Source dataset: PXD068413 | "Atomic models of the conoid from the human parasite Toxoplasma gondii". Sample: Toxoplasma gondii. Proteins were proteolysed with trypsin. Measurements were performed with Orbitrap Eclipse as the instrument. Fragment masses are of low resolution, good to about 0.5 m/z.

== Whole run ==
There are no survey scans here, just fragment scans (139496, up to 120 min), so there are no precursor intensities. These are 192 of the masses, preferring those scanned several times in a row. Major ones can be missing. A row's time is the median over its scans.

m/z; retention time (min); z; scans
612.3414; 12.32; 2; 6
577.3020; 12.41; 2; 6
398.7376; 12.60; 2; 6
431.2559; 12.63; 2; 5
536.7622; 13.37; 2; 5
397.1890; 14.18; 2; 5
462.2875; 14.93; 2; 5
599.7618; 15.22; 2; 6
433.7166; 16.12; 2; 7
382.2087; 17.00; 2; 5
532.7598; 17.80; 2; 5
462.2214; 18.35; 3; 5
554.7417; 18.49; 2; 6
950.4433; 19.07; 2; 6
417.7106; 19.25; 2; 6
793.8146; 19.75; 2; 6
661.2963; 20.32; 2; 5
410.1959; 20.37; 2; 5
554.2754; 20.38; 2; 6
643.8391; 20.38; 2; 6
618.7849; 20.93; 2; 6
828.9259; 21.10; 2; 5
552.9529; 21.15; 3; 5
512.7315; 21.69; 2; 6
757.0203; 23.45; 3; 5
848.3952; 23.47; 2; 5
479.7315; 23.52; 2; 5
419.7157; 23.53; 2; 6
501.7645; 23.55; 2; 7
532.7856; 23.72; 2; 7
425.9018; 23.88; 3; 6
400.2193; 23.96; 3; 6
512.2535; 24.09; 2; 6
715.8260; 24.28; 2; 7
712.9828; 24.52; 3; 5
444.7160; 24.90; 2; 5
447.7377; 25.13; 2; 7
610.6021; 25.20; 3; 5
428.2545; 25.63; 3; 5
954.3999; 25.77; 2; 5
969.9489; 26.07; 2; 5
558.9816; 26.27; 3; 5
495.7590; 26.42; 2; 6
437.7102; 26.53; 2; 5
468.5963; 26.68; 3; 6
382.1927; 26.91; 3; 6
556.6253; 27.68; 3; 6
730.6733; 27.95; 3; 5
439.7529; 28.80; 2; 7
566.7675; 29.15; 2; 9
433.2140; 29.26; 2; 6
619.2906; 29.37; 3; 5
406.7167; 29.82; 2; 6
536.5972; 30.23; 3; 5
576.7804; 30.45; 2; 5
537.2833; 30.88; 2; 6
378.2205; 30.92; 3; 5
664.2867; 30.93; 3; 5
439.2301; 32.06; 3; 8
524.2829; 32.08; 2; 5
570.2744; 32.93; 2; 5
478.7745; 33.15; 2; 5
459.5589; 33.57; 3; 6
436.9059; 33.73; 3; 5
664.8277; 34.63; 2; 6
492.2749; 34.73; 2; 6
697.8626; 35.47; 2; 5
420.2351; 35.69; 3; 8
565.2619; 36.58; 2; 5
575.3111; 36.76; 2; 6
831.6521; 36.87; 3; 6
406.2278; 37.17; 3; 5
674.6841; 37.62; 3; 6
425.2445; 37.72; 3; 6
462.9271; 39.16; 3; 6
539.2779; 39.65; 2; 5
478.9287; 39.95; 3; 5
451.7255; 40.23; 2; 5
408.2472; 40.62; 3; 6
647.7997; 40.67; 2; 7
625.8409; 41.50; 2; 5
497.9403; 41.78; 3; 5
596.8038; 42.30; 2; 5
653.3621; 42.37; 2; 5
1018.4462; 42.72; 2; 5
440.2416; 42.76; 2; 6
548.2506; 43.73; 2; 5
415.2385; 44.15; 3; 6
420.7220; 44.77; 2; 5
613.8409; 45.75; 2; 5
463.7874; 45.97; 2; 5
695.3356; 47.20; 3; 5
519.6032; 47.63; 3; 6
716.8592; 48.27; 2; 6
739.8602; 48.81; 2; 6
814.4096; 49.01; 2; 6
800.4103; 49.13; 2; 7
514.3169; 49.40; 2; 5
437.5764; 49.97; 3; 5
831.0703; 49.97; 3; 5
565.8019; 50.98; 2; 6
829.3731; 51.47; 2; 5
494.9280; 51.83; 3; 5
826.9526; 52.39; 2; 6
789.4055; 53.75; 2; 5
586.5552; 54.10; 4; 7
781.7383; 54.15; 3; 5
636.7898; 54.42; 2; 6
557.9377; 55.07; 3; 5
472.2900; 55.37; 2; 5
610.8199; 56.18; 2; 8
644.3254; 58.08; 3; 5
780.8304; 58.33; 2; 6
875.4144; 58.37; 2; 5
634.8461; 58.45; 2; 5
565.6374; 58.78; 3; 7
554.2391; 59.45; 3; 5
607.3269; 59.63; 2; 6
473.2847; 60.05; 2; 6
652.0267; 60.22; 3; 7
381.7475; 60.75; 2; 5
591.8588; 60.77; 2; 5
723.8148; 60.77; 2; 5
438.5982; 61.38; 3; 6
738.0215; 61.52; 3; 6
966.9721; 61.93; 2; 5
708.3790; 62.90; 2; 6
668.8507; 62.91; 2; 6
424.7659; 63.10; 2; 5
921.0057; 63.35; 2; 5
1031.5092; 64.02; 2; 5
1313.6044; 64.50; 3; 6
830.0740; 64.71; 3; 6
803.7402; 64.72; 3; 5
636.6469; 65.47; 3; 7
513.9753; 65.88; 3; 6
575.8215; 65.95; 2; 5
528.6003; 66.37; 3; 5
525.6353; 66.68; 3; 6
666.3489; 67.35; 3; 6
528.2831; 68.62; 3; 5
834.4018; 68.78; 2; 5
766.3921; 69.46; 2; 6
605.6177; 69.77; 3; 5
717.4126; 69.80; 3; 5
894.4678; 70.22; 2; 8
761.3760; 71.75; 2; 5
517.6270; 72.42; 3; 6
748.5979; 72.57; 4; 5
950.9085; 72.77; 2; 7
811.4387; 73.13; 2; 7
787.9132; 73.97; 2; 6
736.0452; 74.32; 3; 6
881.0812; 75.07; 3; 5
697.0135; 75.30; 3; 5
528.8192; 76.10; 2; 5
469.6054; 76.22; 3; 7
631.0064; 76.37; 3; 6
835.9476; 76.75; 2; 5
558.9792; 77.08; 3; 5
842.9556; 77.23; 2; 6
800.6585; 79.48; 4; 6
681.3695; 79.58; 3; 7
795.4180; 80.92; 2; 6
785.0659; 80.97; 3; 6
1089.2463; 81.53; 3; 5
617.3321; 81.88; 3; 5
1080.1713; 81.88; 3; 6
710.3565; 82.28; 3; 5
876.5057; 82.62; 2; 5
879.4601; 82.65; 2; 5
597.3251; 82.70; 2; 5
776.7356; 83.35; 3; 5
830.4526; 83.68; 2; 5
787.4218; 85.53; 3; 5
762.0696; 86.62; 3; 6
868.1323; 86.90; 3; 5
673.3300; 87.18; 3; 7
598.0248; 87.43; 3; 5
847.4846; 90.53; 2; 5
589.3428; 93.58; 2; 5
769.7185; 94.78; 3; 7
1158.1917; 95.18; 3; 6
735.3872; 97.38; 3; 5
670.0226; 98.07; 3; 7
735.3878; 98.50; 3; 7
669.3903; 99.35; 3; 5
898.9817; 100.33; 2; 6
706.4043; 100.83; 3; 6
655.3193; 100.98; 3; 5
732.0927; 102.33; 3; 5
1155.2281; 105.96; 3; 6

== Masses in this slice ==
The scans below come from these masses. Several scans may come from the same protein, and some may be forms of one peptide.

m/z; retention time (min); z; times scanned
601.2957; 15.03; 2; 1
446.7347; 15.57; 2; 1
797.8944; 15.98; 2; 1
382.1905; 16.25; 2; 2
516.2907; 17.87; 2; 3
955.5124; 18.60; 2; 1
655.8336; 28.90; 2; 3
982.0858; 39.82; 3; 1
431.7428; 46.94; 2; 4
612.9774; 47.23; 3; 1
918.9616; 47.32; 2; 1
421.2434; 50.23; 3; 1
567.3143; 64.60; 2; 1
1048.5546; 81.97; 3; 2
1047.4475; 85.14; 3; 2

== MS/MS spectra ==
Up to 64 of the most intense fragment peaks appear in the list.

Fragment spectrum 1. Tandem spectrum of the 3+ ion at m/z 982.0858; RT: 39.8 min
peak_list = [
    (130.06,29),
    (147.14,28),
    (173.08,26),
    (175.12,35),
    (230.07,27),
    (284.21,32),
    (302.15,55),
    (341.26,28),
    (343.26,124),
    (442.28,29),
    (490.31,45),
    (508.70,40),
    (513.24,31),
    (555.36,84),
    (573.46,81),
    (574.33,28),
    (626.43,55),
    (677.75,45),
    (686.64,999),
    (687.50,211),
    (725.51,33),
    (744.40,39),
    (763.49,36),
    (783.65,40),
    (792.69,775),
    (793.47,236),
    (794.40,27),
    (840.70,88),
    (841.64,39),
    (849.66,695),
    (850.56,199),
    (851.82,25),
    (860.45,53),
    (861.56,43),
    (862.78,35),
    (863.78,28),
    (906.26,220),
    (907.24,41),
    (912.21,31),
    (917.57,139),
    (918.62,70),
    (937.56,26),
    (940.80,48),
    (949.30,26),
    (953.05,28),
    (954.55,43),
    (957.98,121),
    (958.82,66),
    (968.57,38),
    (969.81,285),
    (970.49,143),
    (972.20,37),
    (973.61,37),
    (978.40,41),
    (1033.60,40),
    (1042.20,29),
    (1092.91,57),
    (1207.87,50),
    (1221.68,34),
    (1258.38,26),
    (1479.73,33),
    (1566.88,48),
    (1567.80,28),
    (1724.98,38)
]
Peak annotations:
| m/z | ion |
|---|---|
| 147.14 | y1 |
| 343.26 | y3 |
| 555.36 | y5 |
| 626.43 | y6 |
| 763.49 | y7 |
| 1221.68 | y11 |
| 1479.73 | y13 |
| 1566.88 | y14 |
| 1042.20 | y19++ |
| 1207.87 | y22++ |
| 1258.38 | y23++ |
| 173.08 | b2 |
| 302.15 | b3 |
| 130.06 | y1-NH3 |
| 969.81 | y18-NH3++ |
| 284.21 | b3-H2O |
| 513.24 | b5-H2O |
| 744.40 | b7-NH3 |
| 1567.80 | y14 M+1 |
Candidate peptides: {"DGEQTTETQETSASEEAEEEHAPDPVK": "confident"}

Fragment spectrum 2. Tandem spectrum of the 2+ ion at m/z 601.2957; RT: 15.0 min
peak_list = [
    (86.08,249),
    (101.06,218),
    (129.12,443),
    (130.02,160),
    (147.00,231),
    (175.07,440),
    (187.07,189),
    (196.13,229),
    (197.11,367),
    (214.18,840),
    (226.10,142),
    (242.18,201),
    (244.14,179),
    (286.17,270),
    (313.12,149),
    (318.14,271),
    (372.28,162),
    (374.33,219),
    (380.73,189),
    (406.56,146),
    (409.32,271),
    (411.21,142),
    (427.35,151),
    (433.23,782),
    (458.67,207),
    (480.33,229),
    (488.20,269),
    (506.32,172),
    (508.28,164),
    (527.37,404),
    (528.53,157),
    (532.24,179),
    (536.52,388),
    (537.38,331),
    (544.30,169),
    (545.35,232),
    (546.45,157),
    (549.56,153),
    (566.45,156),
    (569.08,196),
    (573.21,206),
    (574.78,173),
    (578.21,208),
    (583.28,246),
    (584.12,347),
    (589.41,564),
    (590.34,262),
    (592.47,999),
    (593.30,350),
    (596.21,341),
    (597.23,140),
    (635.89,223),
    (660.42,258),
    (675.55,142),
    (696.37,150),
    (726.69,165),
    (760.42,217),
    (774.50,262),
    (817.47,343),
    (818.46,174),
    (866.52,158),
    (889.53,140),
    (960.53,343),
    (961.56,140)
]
Peak annotations:
| m/z | ion |
|---|---|
| 318.14 | y3 |
| 433.23 | y4 |
| 532.24 | y5 |
| 589.41 | y6 |
| 660.42 | y7 |
| 774.50 | y8 |
| 889.53 | y9 |
| 960.53 | y10 |
| 242.18 | b2 |
| 313.12 | b3 |
| 129.12 | y1-H2O |
| 411.21 | b4-NH3 |
| 866.52 | b9-H2O |
| 101.06 | a1 |
| 214.18 | a2 |
| 592.47 | parent-H2O++ |
| 86.08 | imm(L/I) |
| 590.34 | y6 M+1 |
| 961.56 | y10 M+1 |
Candidate peptides: {"QIADNAGVN(deam)GNK": "fairly confident"}

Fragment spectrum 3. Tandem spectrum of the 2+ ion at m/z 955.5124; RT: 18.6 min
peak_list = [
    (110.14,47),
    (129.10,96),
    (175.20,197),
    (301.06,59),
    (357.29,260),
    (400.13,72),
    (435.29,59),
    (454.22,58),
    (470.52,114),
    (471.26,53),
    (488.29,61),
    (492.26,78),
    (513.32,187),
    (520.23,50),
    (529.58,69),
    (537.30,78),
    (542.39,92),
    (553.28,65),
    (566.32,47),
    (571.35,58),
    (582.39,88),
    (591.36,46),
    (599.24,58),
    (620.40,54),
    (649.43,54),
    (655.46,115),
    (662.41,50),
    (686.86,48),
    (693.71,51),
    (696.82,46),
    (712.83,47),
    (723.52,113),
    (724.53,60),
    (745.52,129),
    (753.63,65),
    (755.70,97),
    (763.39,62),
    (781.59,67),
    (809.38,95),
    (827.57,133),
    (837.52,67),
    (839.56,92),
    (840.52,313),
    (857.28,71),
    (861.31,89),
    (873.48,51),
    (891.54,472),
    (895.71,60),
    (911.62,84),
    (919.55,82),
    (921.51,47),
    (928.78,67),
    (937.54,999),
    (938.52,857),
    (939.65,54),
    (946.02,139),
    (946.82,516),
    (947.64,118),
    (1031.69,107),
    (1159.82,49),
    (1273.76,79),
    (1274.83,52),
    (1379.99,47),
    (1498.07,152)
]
Peak annotations:
| m/z | ion |
|---|---|
| 175.20 | y1 |
| 513.32 | y4 |
| 723.52 | y6 |
| 837.52 | y7 |
| 1031.69 | y9 |
| 1159.82 | y10 |
| 1273.76 | y11 |
| 686.86 | y12++ |
| 755.70 | y13++ |
| 400.13 | b4 |
| 537.30 | b5 |
| 520.23 | b5-NH3 |
| 861.31 | b8-NH3 |
| 946.02 | parent-H2O++ |
| 110.14 | imm(H) |
| 724.53 | y6 M+1 |
| 1274.83 | y11 M+1 |
Candidate peptides: {"QGVDHVNKGHNPIPLQR at M+1": "confident"}

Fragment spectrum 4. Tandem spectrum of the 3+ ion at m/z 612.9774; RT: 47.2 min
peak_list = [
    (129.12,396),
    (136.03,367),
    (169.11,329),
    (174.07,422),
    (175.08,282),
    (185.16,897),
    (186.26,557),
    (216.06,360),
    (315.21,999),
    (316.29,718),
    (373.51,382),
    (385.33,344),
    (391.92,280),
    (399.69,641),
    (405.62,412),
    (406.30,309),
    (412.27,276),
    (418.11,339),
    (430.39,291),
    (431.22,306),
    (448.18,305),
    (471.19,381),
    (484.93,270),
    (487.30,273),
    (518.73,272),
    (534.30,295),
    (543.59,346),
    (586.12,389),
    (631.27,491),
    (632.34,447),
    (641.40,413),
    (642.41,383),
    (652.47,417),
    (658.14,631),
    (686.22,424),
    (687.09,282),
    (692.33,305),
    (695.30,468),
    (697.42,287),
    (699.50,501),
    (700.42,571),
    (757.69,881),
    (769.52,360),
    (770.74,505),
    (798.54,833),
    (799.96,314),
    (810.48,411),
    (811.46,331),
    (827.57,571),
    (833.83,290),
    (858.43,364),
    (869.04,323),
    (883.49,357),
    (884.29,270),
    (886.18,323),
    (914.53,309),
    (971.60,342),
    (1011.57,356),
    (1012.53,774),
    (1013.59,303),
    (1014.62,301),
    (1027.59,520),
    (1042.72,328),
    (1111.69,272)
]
Peak annotations:
| m/z | ion |
|---|---|
| 315.21 | y3 |
| 430.39 | y4 |
| 543.59 | y5 |
| 699.50 | y7 |
| 827.57 | y8 |
| 914.53 | y9 |
| 1027.59 | y10 |
| 412.27 | y4-H2O |
| 810.48 | b7 or b15++ |
Candidate peptides: {"TNKFGDM(ox)ISQGVIDPAK": "confident"}

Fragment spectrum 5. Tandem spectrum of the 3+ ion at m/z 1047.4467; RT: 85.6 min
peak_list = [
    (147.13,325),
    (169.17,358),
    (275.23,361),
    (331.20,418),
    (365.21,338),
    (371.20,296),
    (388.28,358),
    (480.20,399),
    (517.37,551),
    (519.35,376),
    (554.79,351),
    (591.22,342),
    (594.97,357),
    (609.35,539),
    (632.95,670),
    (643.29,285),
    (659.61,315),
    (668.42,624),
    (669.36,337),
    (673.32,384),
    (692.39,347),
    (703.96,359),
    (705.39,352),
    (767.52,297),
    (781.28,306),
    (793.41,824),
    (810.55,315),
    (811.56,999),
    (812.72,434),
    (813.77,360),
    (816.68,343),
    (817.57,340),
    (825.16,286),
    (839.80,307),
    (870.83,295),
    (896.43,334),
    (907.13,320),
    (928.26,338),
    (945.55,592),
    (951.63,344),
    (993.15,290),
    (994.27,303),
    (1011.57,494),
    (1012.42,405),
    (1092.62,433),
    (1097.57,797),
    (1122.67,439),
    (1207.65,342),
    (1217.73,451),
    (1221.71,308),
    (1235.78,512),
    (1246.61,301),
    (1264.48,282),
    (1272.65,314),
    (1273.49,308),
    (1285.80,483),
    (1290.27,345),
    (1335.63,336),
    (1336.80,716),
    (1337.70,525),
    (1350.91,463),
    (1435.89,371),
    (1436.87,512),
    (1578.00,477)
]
Peak annotations:
| m/z | ion |
|---|---|
| 147.13 | y1 |
| 275.23 | y2 |
| 388.28 | y3 |
| 517.37 | y4 |
| 816.68 | y7 |
| 945.55 | y8 |
| 1092.62 | y9 |
| 1221.71 | y10 |
| 1336.80 | y11 |
| 1435.89 | y12 |
| 609.35 | b5 |
| 781.28 | b7 |
| 896.43 | b8 |
| 1207.65 | b11 |
| 1264.48 | b12 |
| 1335.63 | b13 |
| 703.96 | b14++ |
| 951.63 | b19-H2O++ |
| 371.20 | y3-NH3 or y6-H2O++ |
| 1337.70 | y11 M+1 |
Candidate peptides: {"AEM(ox)TC(cam)DGDDPVGAAAEVVDEM(ox)EGEIELQK": "confident"}

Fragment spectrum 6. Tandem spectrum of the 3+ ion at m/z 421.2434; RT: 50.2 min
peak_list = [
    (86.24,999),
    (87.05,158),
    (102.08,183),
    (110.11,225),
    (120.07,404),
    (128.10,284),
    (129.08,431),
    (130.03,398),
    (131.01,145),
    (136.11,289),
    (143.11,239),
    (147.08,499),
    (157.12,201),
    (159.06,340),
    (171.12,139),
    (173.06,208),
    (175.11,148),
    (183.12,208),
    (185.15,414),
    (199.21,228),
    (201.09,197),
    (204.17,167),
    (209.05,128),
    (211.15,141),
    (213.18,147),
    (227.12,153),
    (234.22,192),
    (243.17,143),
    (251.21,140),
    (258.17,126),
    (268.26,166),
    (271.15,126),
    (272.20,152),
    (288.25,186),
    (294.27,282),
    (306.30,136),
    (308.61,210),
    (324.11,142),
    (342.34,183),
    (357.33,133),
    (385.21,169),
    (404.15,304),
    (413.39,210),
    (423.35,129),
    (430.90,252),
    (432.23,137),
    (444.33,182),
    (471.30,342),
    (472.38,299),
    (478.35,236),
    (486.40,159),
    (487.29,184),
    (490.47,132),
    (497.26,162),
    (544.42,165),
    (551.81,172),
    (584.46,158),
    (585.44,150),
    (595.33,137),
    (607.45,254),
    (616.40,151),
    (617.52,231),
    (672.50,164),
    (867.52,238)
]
Peak annotations:
| m/z | ion |
|---|---|
| 147.08 | y1 |
| 294.27 | y2 |
| 478.35 | y4 |
| 607.45 | y5 |
| 271.15 | b3 |
| 136.11 | b3++ |
| 342.34 | b4 |
| 471.30 | b5 |
| 584.46 | b6 |
| 129.08 | y1-H2O |
| 243.17 | a3 |
| 183.12 | b2-NH3 or y3++ |
| 86.24 | imm(L/I) |
| 120.07 | imm(F) |
Candidate peptides: {"KAAAEIAELAFK": "confident"}

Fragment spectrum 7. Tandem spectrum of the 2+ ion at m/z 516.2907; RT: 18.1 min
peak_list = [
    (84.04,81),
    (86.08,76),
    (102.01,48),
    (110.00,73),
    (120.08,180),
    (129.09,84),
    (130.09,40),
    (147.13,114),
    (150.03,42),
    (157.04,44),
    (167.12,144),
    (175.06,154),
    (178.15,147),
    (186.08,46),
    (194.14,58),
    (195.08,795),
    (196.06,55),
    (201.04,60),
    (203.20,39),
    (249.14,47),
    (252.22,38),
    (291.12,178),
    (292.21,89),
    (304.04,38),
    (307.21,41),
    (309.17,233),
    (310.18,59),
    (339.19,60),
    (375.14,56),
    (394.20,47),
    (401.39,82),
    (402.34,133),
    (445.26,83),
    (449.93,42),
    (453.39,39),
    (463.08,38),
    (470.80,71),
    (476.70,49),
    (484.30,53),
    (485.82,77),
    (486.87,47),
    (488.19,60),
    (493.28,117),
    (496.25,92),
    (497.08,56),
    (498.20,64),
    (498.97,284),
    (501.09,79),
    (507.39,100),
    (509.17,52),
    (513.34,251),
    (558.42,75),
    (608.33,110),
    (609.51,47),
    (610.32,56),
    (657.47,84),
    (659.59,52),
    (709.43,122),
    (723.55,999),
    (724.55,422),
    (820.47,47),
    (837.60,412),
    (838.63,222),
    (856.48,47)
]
Peak annotations:
| m/z | ion |
|---|---|
| 175.06 | y1 |
| 513.34 | y4 |
| 723.55 | y6 |
| 837.60 | y7 |
| 195.08 | b2 |
| 309.17 | b3 |
| 157.04 | y1-H2O |
| 496.25 | y4-NH3 |
| 820.47 | y7-NH3 |
| 291.12 | b3-H2O |
| 167.12 | a2 |
| 507.39 | parent-H2O++ |
| 86.08 | imm(L/I) |
| 110.00 | imm(H) |
| 724.55 | y6 M+1 |
| 838.63 | y7 M+1 |
Candidate peptides: {"GHNPIPLQR": "confident"}

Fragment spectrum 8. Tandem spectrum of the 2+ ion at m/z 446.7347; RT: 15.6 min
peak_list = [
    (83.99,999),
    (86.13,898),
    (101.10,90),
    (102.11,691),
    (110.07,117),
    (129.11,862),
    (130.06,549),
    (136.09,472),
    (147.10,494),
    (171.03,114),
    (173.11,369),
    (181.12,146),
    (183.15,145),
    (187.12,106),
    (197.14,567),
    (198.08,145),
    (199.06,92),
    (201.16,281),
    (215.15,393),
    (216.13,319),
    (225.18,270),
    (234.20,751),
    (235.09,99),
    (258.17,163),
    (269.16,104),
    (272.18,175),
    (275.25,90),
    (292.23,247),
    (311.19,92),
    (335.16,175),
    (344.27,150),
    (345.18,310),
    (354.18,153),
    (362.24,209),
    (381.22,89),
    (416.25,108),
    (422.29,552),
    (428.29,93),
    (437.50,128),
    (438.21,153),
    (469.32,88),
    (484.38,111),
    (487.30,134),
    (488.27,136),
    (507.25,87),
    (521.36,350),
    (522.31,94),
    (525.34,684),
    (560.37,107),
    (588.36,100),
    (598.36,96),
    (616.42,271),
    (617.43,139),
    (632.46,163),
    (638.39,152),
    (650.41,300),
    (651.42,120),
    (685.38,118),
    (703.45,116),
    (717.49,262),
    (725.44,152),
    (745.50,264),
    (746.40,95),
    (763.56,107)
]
Peak annotations:
| m/z | ion |
|---|---|
| 147.10 | y1 |
| 234.20 | y2 |
| 335.16 | y3 |
| 422.29 | y4 |
| 521.36 | y5 |
| 650.41 | y6 |
| 763.56 | y7 |
| 129.11 | y1-H2O |
| 745.50 | y7-H2O |
| 225.18 | b2-H2O |
| 354.18 | b3-H2O |
| 102.11 | a1 |
| 215.15 | a2 |
| 344.27 | a3 |
| 86.13 | imm(L/I) |
| 522.31 | y5 M+1 |
| 651.42 | y6 M+1 |
Candidate peptides: {"ELEVSTSK": "confident"}

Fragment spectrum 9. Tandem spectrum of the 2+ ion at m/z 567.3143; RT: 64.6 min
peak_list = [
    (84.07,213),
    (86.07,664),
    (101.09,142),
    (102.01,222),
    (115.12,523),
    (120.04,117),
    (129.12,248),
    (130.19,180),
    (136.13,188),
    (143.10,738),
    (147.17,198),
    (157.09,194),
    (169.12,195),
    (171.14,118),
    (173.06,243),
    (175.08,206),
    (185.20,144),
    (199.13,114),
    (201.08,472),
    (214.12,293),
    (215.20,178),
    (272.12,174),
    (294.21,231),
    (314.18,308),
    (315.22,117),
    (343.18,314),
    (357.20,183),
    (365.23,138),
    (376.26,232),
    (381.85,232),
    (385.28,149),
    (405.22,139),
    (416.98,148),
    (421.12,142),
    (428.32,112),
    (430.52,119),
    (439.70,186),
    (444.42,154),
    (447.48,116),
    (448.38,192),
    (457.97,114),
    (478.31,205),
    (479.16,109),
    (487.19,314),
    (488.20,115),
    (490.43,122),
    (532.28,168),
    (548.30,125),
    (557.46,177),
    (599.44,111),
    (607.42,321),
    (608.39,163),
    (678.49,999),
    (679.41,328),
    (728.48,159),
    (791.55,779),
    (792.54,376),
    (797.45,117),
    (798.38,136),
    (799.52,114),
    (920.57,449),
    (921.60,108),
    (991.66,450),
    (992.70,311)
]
Compared with scan 6, this peptide measures about 128.09 Da lighter. The peaks in common include scan 6's y1, y2, y4 and y5. Shifted by that mass: scan 6's b3 to 143.10 (b2 here), b4 to 214.12 (b3 here), b5 to 343.18 (b4 here).
Peak annotations:
| m/z | ion |
|---|---|
| 147.17 | y1 |
| 294.21 | y2 |
| 365.23 | y3 |
| 478.31 | y4 |
| 607.42 | y5 |
| 678.49 | y6 |
| 791.55 | y7 |
| 920.57 | y8 |
| 991.66 | y9 |
| 143.10 | b2 |
| 214.12 | b3 |
| 343.18 | b4 |
| 129.12 | y1-H2O |
| 115.12 | a2 |
| 428.32 | a5 |
| 86.07 | imm(L/I) |
| 120.04 | imm(F) |
| 608.39 | y5 M+1 |
| 679.41 | y6 M+1 |
| 792.54 | y7 M+1 |
| 921.60 | y8 M+1 |
| 992.70 | y9 M+1 |
Candidate peptides: {"AAAEIAELAFK": "confident"}

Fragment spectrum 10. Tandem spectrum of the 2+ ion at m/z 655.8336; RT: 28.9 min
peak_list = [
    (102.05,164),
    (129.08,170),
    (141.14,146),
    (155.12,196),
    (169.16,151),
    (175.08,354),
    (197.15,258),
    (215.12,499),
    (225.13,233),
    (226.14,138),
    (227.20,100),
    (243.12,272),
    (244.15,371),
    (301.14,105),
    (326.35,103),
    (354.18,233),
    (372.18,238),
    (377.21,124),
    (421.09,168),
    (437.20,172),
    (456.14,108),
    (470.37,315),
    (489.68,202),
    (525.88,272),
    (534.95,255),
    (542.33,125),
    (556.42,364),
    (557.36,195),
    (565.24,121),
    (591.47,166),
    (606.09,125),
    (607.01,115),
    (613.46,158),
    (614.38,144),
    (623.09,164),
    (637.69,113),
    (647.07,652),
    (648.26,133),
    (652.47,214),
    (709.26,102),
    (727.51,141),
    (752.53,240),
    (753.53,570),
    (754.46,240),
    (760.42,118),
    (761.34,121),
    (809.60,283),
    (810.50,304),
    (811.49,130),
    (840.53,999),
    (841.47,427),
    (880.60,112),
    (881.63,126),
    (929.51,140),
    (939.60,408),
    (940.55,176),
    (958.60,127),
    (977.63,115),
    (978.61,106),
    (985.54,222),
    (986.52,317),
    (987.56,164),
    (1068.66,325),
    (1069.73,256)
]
Against scan 8, the neutral mass is about 418.20 Da heavier. Moved by the same mass: scan 8's y1 to 565.24 (y4 here), y2 to 652.47 (y5 here), y3 to 753.53 (y6 here), y4 to 840.53 (y7 here), y5 to 939.60 (y8 here).
Peak annotations:
| m/z | ion |
|---|---|
| 175.08 | y1 |
| 437.20 | y3 |
| 565.24 | y4 |
| 652.47 | y5 |
| 753.53 | y6 |
| 840.53 | y7 |
| 421.09 | y7++ |
| 939.60 | y8 |
| 470.37 | y8++ |
| 1068.66 | y9 |
| 534.95 | y9++ |
| 591.47 | y10++ |
| 243.12 | b2 |
| 372.18 | b3 |
| 225.13 | b2-H2O |
| 354.18 | b3-H2O |
| 102.05 | a1 |
| 215.12 | a2 |
| 647.07 | parent-H2O++ |
| 754.46 | y6 M+1 |
| 841.47 | y7 M+1 |
| 940.55 | y8 M+1 |
| 1069.73 | y9 M+1 |
Candidate peptides: {"ELEVSTSKFDR": "confident"}

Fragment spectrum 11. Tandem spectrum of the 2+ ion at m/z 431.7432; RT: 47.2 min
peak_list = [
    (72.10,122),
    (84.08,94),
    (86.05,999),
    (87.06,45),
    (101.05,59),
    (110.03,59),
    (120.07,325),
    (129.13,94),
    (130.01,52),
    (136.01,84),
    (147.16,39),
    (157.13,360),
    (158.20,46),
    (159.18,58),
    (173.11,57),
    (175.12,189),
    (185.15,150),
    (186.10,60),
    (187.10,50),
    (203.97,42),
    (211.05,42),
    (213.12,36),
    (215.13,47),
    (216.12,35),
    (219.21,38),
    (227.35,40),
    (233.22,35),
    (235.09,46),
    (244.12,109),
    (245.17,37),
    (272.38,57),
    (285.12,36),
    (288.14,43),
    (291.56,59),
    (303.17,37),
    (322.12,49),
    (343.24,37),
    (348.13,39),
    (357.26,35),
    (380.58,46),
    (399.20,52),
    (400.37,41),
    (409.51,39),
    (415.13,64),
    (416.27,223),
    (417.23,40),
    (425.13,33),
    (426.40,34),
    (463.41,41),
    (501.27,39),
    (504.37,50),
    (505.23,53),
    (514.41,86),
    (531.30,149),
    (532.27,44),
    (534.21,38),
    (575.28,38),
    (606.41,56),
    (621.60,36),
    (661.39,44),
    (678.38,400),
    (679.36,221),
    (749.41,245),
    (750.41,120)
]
Peak annotations: none
Candidate peptides: no reliable match

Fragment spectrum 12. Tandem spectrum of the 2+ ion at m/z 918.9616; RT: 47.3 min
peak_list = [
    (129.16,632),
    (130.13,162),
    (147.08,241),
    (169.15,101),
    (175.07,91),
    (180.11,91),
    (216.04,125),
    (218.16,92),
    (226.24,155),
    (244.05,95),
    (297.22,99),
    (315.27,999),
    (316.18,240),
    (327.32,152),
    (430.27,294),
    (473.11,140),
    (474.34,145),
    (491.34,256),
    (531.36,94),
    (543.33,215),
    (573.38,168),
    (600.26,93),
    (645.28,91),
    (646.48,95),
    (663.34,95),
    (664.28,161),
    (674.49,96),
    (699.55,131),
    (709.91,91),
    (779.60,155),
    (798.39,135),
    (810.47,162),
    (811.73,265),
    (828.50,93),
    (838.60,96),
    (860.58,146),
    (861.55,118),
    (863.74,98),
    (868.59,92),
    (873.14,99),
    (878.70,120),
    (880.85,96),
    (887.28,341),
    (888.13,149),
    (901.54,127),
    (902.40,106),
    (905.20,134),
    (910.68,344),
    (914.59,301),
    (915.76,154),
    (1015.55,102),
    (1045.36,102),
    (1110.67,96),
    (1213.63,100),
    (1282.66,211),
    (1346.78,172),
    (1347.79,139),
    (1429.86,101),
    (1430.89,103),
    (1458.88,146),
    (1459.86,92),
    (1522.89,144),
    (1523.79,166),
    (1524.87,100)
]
Same neutral mass as scan 4, at another charge and at about the same time. Recurring here: scan 4's y3, y4, y5, y7 and y9.
Peak annotations:
| m/z | ion |
|---|---|
| 147.08 | y1 |
| 218.16 | y2 |
| 315.27 | y3 |
| 430.27 | y4 |
| 543.33 | y5 |
| 699.55 | y7 |
| 914.59 | y9 |
| 1346.78 | y13 |
| 811.73 | y15++ |
| 868.59 | y16++ |
| 216.04 | b2 |
| 491.34 | b4 |
| 663.34 | b6 |
| 1522.89 | b14 |
| 129.16 | y1-H2O |
| 297.22 | y3-H2O |
| 327.32 | b3-NH3 |
| 474.34 | b4-NH3 |
| 531.36 | b5-NH3 |
| 645.28 | b6-H2O or y12++ |
| 810.47 | b7 or y8-NH3 |
| 915.76 | y9 M+1 |
| 1347.79 | y13 M+1 |
| 1523.79 | b14 M+1 |
Candidate peptides: {"TNKFGDM(ox)ISQGVIDPAK": "confident"}

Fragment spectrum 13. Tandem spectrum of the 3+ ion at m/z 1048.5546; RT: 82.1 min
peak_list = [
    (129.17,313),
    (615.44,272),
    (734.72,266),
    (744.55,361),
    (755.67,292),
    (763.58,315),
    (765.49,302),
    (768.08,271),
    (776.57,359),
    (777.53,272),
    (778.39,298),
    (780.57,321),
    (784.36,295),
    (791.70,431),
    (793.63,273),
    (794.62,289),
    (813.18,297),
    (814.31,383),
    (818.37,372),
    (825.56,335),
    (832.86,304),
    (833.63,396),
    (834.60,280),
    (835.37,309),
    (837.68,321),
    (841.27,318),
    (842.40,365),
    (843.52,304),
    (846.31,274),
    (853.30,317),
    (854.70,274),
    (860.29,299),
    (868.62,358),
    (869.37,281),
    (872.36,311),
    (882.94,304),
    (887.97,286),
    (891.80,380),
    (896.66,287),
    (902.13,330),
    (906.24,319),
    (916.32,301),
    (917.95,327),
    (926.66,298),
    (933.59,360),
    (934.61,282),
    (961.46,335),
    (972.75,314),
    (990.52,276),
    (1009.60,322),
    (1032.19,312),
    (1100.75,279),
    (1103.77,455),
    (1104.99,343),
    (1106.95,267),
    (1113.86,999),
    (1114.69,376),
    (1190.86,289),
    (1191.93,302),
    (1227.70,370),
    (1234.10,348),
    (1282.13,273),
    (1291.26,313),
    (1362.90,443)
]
Peak annotations:
| m/z | ion |
|---|---|
| 615.44 | y6 |
| 833.63 | y8 |
| 1103.77 | y11 |
| 1190.86 | y12 |
| 1362.90 | y14 |
| 791.70 | b15++ |
| 842.40 | b16++ |
| 891.80 | b17++ |
| 1106.95 | b22++ |
| 1191.93 | b24++ |
| 129.17 | y1-H2O |
| 744.55 | y7-H2O |
Candidate peptides: {"LAKPVDGM(ox)NDLLNIATVATSGNVAM(ox)GQVIAK": "fairly confident"}

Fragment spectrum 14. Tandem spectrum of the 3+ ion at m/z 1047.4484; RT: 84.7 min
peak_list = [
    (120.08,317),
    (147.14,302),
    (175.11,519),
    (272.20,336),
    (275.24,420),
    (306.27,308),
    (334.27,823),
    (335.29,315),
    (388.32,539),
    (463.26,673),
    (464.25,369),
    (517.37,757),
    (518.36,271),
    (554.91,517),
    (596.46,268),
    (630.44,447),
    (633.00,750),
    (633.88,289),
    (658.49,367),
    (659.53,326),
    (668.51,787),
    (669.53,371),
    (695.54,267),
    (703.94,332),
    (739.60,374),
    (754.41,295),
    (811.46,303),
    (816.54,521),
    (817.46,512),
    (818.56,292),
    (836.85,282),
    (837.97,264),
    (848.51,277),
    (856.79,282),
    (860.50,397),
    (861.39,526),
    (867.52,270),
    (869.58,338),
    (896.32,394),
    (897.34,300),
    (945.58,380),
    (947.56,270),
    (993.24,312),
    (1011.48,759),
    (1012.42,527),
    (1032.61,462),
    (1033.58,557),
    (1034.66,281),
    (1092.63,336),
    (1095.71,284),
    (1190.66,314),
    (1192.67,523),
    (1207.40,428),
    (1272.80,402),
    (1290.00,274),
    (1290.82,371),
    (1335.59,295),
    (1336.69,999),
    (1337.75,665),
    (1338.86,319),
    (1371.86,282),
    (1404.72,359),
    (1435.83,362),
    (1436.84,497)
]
The same precursor as scan 5. Recurring here: scan 5's y2, y3, y4, y7, y8, y9, y11 and y12.
Peak annotations:
| m/z | ion |
|---|---|
| 147.14 | y1 |
| 275.24 | y2 |
| 388.32 | y3 |
| 517.37 | y4 |
| 630.44 | y5 |
| 816.54 | y7 |
| 945.58 | y8 |
| 1092.63 | y9 |
| 1336.69 | y11 |
| 1435.83 | y12 |
| 896.32 | b8 |
| 1011.48 | b9 |
| 1207.40 | b11 |
| 1335.59 | b13 |
| 703.94 | b14++ |
| 739.60 | b15++ |
| 518.36 | y4 M+1 |
| 1012.42 | b9 M+1 |
| 1337.75 | y11 M+1 |
Candidate peptides: {"AEM(ox)TC(cam)DGDDPVGAAAEVVDEM(ox)EGEIELQK": "confident"}

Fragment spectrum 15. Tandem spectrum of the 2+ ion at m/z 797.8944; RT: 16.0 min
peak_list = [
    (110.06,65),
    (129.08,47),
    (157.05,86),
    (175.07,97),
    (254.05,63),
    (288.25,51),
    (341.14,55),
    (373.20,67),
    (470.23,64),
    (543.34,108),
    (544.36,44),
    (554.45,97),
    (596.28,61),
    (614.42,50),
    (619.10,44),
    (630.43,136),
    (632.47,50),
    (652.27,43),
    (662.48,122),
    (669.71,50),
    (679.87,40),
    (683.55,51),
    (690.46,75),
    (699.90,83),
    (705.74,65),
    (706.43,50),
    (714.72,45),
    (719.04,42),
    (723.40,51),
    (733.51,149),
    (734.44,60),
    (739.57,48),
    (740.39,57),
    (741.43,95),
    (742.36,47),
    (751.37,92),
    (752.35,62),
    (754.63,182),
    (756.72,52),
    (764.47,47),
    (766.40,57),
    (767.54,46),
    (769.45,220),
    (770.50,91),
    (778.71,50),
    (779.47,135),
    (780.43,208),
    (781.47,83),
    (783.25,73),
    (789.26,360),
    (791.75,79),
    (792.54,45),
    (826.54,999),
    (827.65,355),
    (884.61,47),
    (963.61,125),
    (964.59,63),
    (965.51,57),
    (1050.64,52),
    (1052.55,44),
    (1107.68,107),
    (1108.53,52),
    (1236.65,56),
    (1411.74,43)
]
Peak annotations:
| m/z | ion |
|---|---|
| 175.07 | y1 |
| 543.34 | y5 |
| 630.43 | y6 |
| 826.54 | y8 |
| 963.61 | y9 |
| 1050.64 | y10 |
| 1107.68 | y11 |
| 554.45 | y11++ |
| 1236.65 | y12 |
| 619.10 | y12++ |
| 662.48 | y13++ |
| 754.63 | y15++ |
| 769.45 | b8 |
| 965.51 | b10 |
| 1052.55 | b11 |
| 254.05 | b3-H2O |
| 341.14 | b4-H2O |
| 470.23 | b5-H2O |
| 614.42 | b7-H2O |
| 751.37 | b8-H2O |
| 741.43 | a8 |
| 157.05 | a2 or y1-H2O |
| 789.26 | parent-H2O++ |
| 110.06 | imm(H) |
| 544.36 | y5 M+1 |
| 770.50 | b8 M+1 |
| 827.65 | y8 M+1 |
| 964.59 | y9 M+1 |
| 1108.53 | y11 M+1 |
Candidate peptides: {"SPSSEGSHPVSPATVR": "confident"}

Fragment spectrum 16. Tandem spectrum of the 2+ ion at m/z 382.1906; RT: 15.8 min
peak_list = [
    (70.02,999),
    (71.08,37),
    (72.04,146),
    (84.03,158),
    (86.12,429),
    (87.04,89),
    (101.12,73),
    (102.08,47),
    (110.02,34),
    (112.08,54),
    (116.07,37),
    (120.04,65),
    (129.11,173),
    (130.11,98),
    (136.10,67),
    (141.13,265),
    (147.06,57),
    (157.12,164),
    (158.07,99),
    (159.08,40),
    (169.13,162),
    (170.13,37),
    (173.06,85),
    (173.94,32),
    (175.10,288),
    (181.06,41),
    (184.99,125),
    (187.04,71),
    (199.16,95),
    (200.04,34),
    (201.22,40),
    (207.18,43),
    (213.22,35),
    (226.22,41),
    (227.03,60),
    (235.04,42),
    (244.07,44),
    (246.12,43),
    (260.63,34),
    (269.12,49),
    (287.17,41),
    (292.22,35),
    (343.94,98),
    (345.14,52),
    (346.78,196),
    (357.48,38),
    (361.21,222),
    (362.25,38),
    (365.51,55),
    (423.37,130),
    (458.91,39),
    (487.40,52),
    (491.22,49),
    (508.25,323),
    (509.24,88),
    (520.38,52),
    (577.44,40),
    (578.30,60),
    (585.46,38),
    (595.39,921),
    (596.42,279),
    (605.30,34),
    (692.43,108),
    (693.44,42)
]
Peak annotations:
| m/z | ion |
|---|---|
| 175.10 | y1 |
| 361.21 | y3 |
| 508.25 | y4 |
| 595.39 | y5 |
| 692.43 | y6 |
| 346.78 | y6++ |
| 169.13 | b2 |
| 157.12 | y1-H2O |
| 287.17 | y2-NH3 |
| 491.22 | y4-NH3 |
| 578.30 | y5-NH3 |
| 141.13 | a2 |
| 70.02 | imm(P) |
| 120.04 | imm(F) |
| 362.25 | y3 M+1 |
| 509.24 | y4 M+1 |
| 596.42 | y5 M+1 |
| 693.44 | y6 M+1 |
Candidate peptides: {"APSFGER": "fairly confident"}

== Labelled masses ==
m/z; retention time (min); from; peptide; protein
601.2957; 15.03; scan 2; QIADNAGVN(deam)GNK; Putative chaperonin cpn60 (A0A7J6K8E1)
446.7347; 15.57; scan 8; ELEVSTSK; Putative chaperonin cpn60 (A0A7J6K8E1)
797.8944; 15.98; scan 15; SPSSEGSHPVSPATVR; Putative chaperonin cpn60 (A0A7J6K8E1)
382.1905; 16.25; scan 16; APSFGER; Putative chaperonin cpn60 (A0A7J6K8E1)
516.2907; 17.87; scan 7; GHNPIPLQR; Putative chaperonin cpn60 (A0A7J6K8E1)
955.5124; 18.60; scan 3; QGVDHVNKGHNPIPLQR at M+1; Putative chaperonin cpn60 (A0A7J6K8E1)
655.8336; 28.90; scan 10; ELEVSTSKFDR; Putative chaperonin cpn60 (A0A7J6K8E1)
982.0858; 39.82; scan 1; DGEQTTETQETSASEEAEEEHAPDPVK; Protein phosphatase (A0A7J6KFK5)
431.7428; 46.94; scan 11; not assigned; -
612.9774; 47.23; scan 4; TNKFGDM(ox)ISQGVIDPAK; Putative chaperonin cpn60 (A0A7J6K8E1)
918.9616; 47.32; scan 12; TNKFGDM(ox)ISQGVIDPAK; Putative chaperonin cpn60 (A0A7J6K8E1)
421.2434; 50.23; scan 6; KAAAEIAELAFK; Protein phosphatase (A0A7J6KFK5)
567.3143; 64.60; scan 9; AAAEIAELAFK; Protein phosphatase (A0A7J6KFK5)
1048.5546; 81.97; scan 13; LAKPVDGM(ox)NDLLNIATVATSGNVAM(ox)GQVIAK; Putative chaperonin cpn60 (A0A7J6K8E1)
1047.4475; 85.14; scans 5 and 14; AEM(ox)TC(cam)DGDDPVGAAAEVVDEM(ox)EGEIELQK; Putative chaperonin cpn60 (A0A7J6K8E1)

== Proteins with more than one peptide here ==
- Scans 1, 6 and 9: 3 peptides of Protein phosphatase (TGRH88_003950, A0A7J6KFK5). These scans cover residues 421-447 and 565-576 of its 630 residues.
- Scans 2, 3, 4, 5, 7, 8, 10, 12, 13, 14, 15 and 16: 10 peptides of Putative chaperonin cpn60 (TGRH88_030540, A0A7J6K8E1). These scans cover residues 51-66, 195-211, 227-257, 371-377, 445-455, 534-562, 578-589 and 609-625 of its 667 residues.